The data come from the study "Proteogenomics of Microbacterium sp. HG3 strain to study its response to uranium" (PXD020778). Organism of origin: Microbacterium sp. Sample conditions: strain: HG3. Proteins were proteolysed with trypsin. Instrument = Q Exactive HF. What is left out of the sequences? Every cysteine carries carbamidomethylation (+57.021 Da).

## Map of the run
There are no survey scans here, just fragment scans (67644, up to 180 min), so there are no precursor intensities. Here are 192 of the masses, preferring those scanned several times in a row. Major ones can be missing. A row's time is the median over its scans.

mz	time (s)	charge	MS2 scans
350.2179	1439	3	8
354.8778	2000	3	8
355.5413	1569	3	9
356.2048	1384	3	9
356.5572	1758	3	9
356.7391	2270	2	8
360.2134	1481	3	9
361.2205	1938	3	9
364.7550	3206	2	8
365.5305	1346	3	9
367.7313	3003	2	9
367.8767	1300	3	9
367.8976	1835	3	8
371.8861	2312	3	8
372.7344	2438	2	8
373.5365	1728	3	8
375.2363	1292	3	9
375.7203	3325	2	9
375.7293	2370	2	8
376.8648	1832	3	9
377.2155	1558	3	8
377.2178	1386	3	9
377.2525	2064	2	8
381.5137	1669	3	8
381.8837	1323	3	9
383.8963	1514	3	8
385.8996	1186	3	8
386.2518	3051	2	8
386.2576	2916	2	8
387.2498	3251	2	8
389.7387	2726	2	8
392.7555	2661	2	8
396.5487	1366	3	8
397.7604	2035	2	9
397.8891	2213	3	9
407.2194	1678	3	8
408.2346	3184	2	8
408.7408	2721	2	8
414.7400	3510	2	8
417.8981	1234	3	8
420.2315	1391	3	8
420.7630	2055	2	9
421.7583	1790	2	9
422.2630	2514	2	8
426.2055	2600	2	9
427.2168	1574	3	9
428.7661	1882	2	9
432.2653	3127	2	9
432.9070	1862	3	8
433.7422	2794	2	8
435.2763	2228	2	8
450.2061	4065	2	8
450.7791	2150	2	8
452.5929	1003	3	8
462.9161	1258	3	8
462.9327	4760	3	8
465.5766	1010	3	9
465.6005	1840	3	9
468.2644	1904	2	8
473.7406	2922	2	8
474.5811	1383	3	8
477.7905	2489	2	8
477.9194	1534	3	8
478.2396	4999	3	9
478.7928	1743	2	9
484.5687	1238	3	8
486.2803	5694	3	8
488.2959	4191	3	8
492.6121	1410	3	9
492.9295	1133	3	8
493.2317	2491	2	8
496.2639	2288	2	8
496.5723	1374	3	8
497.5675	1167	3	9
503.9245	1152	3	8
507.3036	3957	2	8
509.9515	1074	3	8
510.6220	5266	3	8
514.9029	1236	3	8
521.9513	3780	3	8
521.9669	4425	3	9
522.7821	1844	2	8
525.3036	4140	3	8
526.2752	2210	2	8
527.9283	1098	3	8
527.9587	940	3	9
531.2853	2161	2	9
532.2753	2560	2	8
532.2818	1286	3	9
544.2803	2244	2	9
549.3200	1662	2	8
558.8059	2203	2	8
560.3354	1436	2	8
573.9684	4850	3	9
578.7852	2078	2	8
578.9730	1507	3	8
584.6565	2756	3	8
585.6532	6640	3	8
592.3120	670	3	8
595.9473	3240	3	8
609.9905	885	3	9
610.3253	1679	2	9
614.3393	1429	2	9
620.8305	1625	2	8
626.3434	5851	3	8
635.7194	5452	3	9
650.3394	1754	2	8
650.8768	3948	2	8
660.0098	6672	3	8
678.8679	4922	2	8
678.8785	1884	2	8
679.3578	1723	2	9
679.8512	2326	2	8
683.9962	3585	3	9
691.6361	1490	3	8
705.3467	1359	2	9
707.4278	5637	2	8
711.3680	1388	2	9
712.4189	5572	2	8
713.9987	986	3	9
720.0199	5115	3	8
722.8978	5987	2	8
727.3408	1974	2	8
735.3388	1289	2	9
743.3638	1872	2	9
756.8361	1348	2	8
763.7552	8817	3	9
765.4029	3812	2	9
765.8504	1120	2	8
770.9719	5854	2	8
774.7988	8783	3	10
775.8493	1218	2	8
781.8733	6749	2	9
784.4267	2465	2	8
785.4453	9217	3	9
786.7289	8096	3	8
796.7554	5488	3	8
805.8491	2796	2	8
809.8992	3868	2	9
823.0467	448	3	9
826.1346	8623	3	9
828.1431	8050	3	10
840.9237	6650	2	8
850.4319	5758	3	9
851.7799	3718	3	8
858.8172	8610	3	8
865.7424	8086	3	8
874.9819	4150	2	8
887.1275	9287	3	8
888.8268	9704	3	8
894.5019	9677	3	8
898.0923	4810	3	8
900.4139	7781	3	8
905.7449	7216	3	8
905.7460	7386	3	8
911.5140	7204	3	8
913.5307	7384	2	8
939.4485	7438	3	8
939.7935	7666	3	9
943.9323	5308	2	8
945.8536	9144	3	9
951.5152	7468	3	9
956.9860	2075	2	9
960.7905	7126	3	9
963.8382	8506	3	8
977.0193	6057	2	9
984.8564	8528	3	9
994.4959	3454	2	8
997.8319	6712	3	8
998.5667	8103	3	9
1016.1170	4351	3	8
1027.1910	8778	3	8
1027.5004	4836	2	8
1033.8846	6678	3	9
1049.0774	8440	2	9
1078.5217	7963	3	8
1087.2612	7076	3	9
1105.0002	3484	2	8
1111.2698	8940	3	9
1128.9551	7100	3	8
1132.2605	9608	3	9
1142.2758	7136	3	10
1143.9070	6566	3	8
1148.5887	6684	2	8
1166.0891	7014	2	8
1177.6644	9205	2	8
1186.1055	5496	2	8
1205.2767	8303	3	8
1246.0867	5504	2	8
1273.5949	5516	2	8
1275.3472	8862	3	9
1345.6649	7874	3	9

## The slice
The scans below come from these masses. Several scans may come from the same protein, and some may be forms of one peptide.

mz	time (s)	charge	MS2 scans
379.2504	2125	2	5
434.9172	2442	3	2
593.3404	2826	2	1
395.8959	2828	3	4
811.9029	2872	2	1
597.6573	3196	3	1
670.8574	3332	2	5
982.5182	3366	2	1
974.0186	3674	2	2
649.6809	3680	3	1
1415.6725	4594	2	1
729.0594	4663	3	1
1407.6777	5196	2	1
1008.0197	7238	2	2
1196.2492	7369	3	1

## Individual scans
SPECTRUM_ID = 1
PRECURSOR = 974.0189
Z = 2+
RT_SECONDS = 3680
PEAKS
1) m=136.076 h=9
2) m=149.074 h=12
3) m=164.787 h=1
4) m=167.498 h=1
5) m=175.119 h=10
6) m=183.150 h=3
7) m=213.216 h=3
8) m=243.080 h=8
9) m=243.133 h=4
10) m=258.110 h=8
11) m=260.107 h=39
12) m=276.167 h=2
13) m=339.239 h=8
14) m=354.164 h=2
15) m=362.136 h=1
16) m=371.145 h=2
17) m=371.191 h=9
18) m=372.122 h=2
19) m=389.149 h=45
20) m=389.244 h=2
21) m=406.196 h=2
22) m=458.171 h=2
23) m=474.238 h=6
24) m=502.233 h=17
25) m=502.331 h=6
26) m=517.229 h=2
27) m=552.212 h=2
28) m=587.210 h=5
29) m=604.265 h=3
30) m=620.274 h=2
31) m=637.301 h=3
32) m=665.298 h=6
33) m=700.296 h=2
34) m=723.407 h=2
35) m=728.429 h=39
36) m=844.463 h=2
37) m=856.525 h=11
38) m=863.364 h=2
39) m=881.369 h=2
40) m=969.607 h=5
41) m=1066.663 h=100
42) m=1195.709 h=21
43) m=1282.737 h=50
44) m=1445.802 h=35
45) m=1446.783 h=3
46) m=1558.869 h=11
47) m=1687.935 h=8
Proposed peptide: MQELYSEPIKPELITR (99%)
Fragment ions:
ion	m/z
immonium Y	136.076
y1	175.119
b2-NH3	243.080
int EL	243.133
int QE	258.110
b2	260.107
y2	276.167
int PIK	339.239
b3-H2O	371.145
int QEL	371.191
b3-NH3	372.122
b3	389.149
int ELY	406.196
a4	474.238
b4	502.233
y4	502.331
a5	637.301
b5	665.298
y12 2+	723.407
y6	728.429
y14 2+	844.463
y7	856.525
b7-H2O	863.364
b7	881.369
y8	969.607
y9	1066.663
y10	1195.709
y11	1282.737
y12	1445.802
y13	1558.869
y14	1687.935

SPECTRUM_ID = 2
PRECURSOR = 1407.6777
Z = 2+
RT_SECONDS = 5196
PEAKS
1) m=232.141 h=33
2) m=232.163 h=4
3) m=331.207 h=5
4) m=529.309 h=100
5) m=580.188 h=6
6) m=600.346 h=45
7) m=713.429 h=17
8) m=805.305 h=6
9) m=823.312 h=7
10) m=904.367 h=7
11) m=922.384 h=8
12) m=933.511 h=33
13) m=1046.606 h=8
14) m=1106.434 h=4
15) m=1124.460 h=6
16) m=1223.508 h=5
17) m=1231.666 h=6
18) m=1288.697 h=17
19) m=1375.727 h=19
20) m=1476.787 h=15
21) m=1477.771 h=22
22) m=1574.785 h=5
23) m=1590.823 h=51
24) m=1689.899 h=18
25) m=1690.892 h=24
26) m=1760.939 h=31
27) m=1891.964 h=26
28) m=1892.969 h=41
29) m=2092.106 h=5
Proposed peptide: AAYDDADTVMAVNTSGGQIGYLAPTVGR picked at isotope +1 (90%)
Fragment ions:
ion	m/z
y2	232.141
y3	331.207
y5	529.309
y6	600.346
y7	713.429
b8-H2O	805.305
b8	823.312
b9-H2O	904.367
b9	922.384
y9	933.511
y10	1046.606
b11-H2O	1106.434
b11	1124.460
b12	1223.508
y12	1231.666
y13	1288.697
y14	1375.727
y15	1476.787
y16	1590.823
y17	1689.899
y17 13C	1690.892
y18	1760.939
y19	1891.964
y19 13C	1892.969
y21	2092.106

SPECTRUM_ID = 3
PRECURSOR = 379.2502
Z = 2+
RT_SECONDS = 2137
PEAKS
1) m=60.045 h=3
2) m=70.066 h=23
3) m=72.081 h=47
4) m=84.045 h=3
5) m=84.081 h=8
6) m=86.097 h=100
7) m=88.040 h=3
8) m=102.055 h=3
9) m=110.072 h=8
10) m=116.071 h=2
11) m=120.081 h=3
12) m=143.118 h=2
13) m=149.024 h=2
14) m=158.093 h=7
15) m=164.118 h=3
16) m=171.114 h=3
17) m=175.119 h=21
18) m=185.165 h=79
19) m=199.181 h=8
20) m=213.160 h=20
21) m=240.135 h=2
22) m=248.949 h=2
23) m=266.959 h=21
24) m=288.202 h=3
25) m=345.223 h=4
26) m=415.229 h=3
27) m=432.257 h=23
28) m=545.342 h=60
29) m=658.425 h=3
Proposed peptide: VIISGLR (99%)
Fragment ions:
ion	m/z
immonium S	60.045
immonium V	72.081
immonium L/I	86.097
int GL-CO	143.118
y1-NH3	158.093
int GL	171.114
y1	175.119
a2	185.165
b2	213.160
y2	288.202
y3	345.223
y4-NH3	415.229
y4	432.257
y5	545.342
y6	658.425

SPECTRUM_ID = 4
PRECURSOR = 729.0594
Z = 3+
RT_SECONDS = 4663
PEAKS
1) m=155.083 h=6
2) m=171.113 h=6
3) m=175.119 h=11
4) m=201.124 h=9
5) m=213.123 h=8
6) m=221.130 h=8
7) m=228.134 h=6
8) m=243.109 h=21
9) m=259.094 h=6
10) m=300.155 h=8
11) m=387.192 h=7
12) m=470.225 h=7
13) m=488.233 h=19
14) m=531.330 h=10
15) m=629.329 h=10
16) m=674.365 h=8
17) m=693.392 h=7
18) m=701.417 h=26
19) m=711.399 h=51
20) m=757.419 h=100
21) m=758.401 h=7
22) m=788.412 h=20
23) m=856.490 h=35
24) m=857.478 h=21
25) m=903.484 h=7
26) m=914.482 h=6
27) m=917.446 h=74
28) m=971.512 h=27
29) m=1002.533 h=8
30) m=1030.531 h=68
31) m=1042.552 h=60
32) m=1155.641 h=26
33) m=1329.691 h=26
Proposed peptide: FRIDAANELIADVPEIRDK (99%)
Fragment ions:
ion	m/z
int IDA	300.155
y4	531.330
b6	674.365
y6	757.419
b7	788.412
y7	856.490
b8	917.446
y8	971.512
a9	1002.533
b9	1030.531
y9	1042.552
y10	1155.641
b12	1329.691

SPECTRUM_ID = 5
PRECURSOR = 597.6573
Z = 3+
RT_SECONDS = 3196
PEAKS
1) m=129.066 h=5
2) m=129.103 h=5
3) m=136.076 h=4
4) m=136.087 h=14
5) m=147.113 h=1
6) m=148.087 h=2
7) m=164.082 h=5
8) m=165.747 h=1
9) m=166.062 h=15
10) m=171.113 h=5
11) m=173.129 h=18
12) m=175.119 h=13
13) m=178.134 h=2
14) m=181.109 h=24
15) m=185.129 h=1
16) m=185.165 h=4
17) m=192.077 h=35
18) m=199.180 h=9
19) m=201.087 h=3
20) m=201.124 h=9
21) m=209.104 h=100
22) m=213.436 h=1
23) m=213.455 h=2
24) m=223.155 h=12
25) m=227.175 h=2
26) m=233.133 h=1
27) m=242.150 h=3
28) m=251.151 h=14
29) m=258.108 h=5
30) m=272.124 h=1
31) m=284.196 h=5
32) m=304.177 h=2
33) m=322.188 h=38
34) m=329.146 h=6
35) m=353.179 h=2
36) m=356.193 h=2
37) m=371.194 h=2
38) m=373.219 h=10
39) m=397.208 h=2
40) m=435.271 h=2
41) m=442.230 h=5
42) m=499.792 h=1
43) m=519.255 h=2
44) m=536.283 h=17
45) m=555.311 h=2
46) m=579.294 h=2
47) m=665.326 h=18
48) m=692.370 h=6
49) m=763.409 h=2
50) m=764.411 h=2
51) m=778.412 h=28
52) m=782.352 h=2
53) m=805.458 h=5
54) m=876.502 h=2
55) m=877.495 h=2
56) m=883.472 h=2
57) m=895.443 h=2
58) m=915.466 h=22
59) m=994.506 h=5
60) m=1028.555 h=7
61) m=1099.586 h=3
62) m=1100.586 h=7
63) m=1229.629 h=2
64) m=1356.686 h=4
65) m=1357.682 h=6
Proposed peptide: AHLLGAEALHLEYPTR (99%)
Fragment ions:
ion	m/z
int GA	129.066
immonium Y	136.076
int LG	171.113
y1	175.119
a2	181.109
int AL	185.129
int LL-CO	199.180
int AE	201.087
b2	209.104
int HL-CO	223.155
int LL	227.175
int LGA	242.150
int HL	251.151
int GAE	258.108
int AEA	272.124
int LLG	284.196
b3-H2O	304.177
b3	322.188
int GAEA	329.146
y3-NH3	356.193
int LGAE	371.194
y3	373.219
b4	435.271
y4-NH3	519.255
y4	536.283
y5	665.326
b7	692.370
b8	763.409
y6	778.412
b9	876.502
y7	915.466
y8	1028.555
y9	1099.586
y12	1356.686
y12 13C	1357.682

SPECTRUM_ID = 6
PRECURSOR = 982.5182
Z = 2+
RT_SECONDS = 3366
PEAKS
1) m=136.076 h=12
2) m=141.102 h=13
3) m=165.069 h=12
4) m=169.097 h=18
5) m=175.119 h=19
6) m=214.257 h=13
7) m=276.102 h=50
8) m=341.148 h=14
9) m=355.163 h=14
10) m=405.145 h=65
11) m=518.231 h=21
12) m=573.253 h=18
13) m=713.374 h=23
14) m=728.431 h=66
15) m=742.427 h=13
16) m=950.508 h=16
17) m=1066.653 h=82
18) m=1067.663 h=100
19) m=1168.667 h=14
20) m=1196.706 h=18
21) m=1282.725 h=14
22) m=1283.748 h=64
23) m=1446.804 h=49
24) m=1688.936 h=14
Proposed peptide: M(+15.99)QELYSEPIKPELITR picked at isotope +1 (90%)
Fragment ions:
ion	m/z
immonium Y	136.076
y1	175.119
b2	276.102
b3-CH4SO	341.148
b3	405.145
b4	518.231
y6	728.431

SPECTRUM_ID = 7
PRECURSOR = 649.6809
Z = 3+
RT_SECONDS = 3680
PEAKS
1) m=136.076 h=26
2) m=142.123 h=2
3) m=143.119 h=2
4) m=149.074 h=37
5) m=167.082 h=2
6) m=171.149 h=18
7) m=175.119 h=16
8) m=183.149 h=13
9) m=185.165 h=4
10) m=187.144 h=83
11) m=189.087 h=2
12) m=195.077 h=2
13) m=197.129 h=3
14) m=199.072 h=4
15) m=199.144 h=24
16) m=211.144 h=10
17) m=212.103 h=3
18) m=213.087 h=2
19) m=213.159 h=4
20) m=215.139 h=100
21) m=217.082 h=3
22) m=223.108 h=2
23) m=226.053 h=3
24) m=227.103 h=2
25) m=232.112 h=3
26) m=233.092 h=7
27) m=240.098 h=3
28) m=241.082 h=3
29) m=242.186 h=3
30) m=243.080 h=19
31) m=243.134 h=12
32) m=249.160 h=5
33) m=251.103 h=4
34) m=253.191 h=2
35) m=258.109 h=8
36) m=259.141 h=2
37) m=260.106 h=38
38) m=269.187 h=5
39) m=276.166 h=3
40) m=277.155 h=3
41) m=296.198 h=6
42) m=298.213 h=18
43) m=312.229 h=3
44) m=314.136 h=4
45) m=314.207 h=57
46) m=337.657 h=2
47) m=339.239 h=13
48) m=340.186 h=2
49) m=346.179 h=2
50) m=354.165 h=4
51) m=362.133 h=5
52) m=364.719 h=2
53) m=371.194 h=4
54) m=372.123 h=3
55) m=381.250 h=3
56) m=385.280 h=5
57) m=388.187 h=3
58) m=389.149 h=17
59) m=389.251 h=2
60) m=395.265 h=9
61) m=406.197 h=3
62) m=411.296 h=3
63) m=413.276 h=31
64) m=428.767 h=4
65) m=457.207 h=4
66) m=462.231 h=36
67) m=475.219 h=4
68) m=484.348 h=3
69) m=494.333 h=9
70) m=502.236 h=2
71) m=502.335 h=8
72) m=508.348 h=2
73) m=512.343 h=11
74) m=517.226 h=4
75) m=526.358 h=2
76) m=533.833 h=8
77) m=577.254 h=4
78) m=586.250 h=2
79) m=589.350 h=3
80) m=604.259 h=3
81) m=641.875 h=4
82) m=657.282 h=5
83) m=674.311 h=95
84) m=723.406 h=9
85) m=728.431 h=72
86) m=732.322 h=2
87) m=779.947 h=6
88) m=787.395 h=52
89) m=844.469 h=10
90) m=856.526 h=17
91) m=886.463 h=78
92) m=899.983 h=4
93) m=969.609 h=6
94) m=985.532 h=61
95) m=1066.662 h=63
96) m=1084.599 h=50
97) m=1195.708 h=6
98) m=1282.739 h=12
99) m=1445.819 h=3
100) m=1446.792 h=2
The same neutral mass as scan 1, at another charge and at about the same time. The peaks in common include that scan's y6, y7, y8, y9, y10, y11, y12 2+ and y14 2+.
Proposed peptide: MQELYSEPIKPELITR (99%)
Fragment ions:
ion	m/z
immonium Y	136.076
y1	175.119
a2	232.112
b2-NH3	243.080
y2-NH3	259.141
b2	260.106
y2	276.166
int SEP	314.136
int PIK	339.239
int EPI	340.186
y6 2+	364.719
int QEL	371.194
b3-NH3	372.123
int ELY-H2O	388.187
b3	389.149
y3	389.251
int ELY	406.197
y7 2+	428.767
b4	502.236
y4	502.335
y9 2+	533.833
y10-H2O 2+	589.350
y11 2+	641.875
y12 2+	723.406
y6	728.431
y13 2+	779.947
y14 2+	844.469
y7	856.526
y15-NH3 2+	899.983
y8	969.609
y9	1066.662
y10	1195.708
y11	1282.739

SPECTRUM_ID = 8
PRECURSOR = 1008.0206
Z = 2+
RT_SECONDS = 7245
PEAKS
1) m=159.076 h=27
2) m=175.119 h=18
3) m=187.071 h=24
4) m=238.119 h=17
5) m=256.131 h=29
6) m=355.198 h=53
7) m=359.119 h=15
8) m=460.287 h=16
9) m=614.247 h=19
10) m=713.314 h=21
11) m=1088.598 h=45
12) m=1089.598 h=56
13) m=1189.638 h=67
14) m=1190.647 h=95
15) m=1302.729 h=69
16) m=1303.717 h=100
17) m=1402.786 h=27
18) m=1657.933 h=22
Proposed peptide: DAGDPSAVITGILTEDATLR (90%)
Fragment ions:
ion	m/z
a2	159.076
y1	175.119
b2	187.071
int PSA-H2O	238.119
int PSA	256.131
int PSAV	355.198
b4	359.119
y4	460.287
b7	614.247
b8	713.314
y10	1088.598
y10 13C	1089.598
y11	1189.638
y11 13C	1190.647
y12	1302.729

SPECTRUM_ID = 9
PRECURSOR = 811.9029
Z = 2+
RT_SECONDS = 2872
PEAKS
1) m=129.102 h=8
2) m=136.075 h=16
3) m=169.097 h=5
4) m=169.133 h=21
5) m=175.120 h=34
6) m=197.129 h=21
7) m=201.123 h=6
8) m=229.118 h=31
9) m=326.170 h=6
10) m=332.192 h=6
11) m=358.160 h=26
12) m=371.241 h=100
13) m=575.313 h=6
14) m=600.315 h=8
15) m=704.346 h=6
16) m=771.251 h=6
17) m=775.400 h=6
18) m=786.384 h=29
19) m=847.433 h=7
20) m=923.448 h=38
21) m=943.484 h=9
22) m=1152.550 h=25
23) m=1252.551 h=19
Proposed peptide: LDELTQHWNDPVR (99%)
Fragment ions:
ion	m/z
int PV-CO	169.133
y1	175.120
int PV	197.129
a2	201.123
b2	229.118
b3	358.160
y3	371.241
y5	600.315
y6	786.384
y7	923.448
y9	1152.550
b10	1252.551

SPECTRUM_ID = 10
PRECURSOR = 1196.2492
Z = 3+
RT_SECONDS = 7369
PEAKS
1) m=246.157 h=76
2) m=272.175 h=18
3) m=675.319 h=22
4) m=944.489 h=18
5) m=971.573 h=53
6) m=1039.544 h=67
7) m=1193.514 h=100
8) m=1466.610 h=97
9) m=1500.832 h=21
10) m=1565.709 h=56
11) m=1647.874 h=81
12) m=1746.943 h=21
Proposed peptide: IGVLDQADNLPDDLTISAAVVGDTPEYEWAGDAR (60%)
Fragment ions:
ion	m/z
y2	246.157
y6	675.319
b10	1039.544
y10	1193.514
y13	1466.610
y14	1565.709

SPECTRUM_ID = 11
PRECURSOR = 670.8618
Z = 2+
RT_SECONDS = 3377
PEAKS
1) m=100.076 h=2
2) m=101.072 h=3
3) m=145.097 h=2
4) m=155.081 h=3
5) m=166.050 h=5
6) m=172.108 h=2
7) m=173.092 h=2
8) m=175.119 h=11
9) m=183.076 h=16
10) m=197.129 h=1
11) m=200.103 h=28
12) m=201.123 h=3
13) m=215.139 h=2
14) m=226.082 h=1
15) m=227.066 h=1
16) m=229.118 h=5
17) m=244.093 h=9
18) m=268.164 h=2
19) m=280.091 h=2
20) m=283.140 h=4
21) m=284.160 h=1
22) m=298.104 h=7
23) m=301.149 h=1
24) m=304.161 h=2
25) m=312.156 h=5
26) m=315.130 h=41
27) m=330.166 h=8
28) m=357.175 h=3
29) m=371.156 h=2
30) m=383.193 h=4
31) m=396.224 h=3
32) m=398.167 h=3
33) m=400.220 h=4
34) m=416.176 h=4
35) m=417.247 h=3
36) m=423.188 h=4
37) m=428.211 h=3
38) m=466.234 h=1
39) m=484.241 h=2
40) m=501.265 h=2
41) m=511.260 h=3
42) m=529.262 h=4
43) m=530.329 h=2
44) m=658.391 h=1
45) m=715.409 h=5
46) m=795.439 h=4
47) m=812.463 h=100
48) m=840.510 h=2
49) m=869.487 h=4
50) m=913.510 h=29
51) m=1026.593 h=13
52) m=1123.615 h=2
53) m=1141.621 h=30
Proposed peptide: AQDLTPGQLLER (99%)
Fragment ions:
ion	m/z
immonium Q	101.072
int PG	155.081
a2	172.108
y1	175.119
b2-NH3	183.076
int LT-H2O	197.129
b2	200.103
int DL-CO	201.123
int LT	215.139
int DL	229.118
int QD	244.093
int PGQ	283.140
b3-NH3	298.104
y2	304.161
int DLT-H2O	312.156
b3	315.130
int DLT	330.166
int QDL	357.175
int PGQL	396.224
y3-NH3	400.220
y3	417.247
b4	428.211
a5	501.265
b5	529.262
y4	530.329
y5	658.391
y6	715.409
y7-NH3	795.439
y7	812.463
y8	913.510
y9	1026.593
y10-H2O	1123.615
y10	1141.621

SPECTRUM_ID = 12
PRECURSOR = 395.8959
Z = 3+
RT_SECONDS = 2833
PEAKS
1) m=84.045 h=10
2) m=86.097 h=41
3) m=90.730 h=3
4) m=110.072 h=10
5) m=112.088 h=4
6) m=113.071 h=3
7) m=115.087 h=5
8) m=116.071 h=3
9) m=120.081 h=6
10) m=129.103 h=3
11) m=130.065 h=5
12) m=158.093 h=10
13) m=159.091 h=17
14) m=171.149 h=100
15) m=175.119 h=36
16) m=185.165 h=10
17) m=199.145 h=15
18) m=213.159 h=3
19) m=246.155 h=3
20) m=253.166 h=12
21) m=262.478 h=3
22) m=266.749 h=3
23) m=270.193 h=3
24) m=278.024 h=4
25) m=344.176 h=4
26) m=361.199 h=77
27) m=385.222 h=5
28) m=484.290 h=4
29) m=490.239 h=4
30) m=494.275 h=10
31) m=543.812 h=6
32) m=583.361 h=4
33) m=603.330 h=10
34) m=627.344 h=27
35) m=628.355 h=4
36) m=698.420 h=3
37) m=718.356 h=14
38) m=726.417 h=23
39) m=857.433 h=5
Proposed peptide: VVLRDIEWR (99%)
Fragment ions:
ion	m/z
immonium E-H2O	84.045
immonium L/I	86.097
immonium R-NH3	112.088
y1-NH3	158.093
immonium W	159.091
a2	171.149
y1	175.119
int VL-CO	185.165
b2	199.145
int VL	213.159
int LR	270.193
y2-NH3	344.176
y2	361.199
int LRD	385.222
int VLRD	484.290
y3	490.239
y7 2+	494.275
y8 2+	543.812
b5	583.361
y4	603.330
y5	718.356
y6-NH3	857.433

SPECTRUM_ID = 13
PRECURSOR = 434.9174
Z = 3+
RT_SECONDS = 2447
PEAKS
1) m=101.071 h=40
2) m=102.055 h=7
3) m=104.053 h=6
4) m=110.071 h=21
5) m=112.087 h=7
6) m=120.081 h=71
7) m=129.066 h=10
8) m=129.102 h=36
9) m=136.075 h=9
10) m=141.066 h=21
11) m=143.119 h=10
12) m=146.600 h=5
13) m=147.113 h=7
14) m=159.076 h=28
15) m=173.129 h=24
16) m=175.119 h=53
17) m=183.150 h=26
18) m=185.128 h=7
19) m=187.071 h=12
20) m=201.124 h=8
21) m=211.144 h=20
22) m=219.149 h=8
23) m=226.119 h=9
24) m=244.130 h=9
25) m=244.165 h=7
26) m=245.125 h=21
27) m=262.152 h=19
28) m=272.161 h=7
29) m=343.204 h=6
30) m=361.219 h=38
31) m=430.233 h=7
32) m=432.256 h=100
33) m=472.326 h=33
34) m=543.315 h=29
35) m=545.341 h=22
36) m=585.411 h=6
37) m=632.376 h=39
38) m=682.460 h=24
Proposed peptide: DKVSLQSLAVSR (99%)
Fragment ions:
ion	m/z
immonium Q	101.071
immonium R-NH3	112.087
int SL-CO	173.129
y1	175.119
int LA	185.128
int SL	201.124
b2-H2O	226.119
b2	244.130
y2-NH3	245.125
y2	262.152
b5 2+	272.161
b3	343.204
y3	361.219
b4	430.233
y4	432.256
b5	543.315
y5	545.341
y6	632.376

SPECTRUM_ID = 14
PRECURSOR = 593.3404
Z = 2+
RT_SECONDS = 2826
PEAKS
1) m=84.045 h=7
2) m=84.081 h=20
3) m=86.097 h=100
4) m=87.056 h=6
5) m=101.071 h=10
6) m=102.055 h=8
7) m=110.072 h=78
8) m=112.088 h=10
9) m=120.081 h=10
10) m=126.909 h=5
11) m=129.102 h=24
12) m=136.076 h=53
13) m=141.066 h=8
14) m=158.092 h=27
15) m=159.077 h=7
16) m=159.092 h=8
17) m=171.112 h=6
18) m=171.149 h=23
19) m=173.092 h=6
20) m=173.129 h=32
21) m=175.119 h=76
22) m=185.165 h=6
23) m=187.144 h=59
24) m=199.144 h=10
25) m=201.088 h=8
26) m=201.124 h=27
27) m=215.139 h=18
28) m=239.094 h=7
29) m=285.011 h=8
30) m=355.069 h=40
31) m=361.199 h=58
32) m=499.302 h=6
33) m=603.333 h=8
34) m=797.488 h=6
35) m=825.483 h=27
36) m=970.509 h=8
Same neutral mass as scan 12, in a different charge state and at about the same time. Shared peaks include that scan's b2, y1 and y2.
Proposed peptide: VVLRDIEWR (98%)
Fragment ions:
ion	m/z
immonium E-H2O	84.045
immonium L/I	86.097
immonium E	102.055
immonium R-NH3	112.088
y1-NH3	158.092
immonium W	159.092
a2	171.149
y1	175.119
b2	199.144
y2	361.199
a7	797.488
b7	825.483
y7-NH3	970.509

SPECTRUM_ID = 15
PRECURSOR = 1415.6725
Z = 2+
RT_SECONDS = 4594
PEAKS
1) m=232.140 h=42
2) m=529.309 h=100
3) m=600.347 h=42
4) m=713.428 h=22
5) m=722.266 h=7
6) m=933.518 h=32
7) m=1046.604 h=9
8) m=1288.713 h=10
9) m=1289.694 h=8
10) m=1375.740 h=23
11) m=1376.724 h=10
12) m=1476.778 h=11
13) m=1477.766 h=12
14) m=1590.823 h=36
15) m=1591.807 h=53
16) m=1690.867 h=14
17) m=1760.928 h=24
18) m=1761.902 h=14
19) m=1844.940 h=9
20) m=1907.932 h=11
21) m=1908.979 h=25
Proposed peptide: AAYDDADTVM(+15.99)AVNTSGGEIGYLAPTVGR (50%) or AAYDDADTVM(+15.99)AVNTSGGQIGYLAPTVGR picked at isotope +1 (40%)
More than one sequence is compatible with the scan.
Fragment ions for the first candidate:
ion	m/z
y2	232.140
y5	529.309
y6	600.347
y7	713.428
b7	722.266
y9	933.518
y10	1046.604
y13	1289.694
y14	1376.724
y15	1477.766
y16	1591.807
y17	1690.867
y18	1761.902
y19	1908.979

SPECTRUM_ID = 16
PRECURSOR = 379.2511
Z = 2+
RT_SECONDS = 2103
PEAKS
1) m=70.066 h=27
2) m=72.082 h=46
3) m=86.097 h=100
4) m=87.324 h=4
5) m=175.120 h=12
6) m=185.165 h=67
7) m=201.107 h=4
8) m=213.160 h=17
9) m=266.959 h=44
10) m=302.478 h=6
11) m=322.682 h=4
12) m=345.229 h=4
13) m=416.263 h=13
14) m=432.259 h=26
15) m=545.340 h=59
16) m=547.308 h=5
Same precursor as scan 3. Recurring here: scan 3's b2, y1, y3, y4 and y5.
Proposed peptide: VIISGLR (95%)
Fragment ions:
ion	m/z
immonium V	72.082
immonium L/I	86.097
y1	175.120
a2	185.165
b2	213.160
y3	345.229
y4	432.259
y5	545.340

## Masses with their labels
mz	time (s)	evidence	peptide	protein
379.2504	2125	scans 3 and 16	VIISGLR	ABC-F family ATP-binding cassette domain-containing protein (A0AAJ5VD99)
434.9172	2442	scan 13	DKVSLQSLAVSR	ABC-F family ATP-binding cassette domain-containing protein (A0AAJ5VD99)
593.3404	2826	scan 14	VVLRDIEWR	ABC-F family ATP-binding cassette domain-containing protein (A0AAJ5VD99)
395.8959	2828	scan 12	VVLRDIEWR	ABC-F family ATP-binding cassette domain-containing protein (A0AAJ5VD99)
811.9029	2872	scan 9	LDELTQHWNDPVR	ABC-F family ATP-binding cassette domain-containing protein (A0AAJ5VD99)
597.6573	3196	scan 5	AHLLGAEALHLEYPTR	ABC-F family ATP-binding cassette domain-containing protein (A0AAJ5VD99)
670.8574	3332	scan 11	AQDLTPGQLLER	ABC-F family ATP-binding cassette domain-containing protein (A0AAJ5VD99)
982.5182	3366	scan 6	M(+15.99)QELYSEPIKPELITR picked at isotope +1	-
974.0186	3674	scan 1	MQELYSEPIKPELITR	-
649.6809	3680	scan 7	MQELYSEPIKPELITR	-
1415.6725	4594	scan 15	AAYDDADTVM(+15.99)AVNTSGGEIGYLAPTVGR (only a guess)	ABC transporter substrate-binding protein (A0AAJ6ARD7), if the peptide is right
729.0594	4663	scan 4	FRIDAANELIADVPEIRDK	ABC-F family ATP-binding cassette domain-containing protein (A0AAJ5VD99)
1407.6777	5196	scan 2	AAYDDADTVMAVNTSGGQIGYLAPTVGR picked at isotope +1	-
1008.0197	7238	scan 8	DAGDPSAVITGILTEDATLR	-
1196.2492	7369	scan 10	IGVLDQADNLPDDLTISAAVVGDTPEYEWAGDAR (uncertain)	ABC-F family ATP-binding cassette domain-containing protein (A0AAJ5VD99), if the peptide is right

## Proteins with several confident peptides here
- Scans 3, 4, 5, 9, 11, 12, 13, 14 and 16: 7 peptides of ABC-F family ATP-binding cassette domain-containing protein (PWF71_05240, A0AAJ5VD99, Microbacterium maritypicum). These scans cover residues 2-17, 253-281, 305-313, 363-382 and 393-404 of its 607 residues. Scan 10 may belong here too.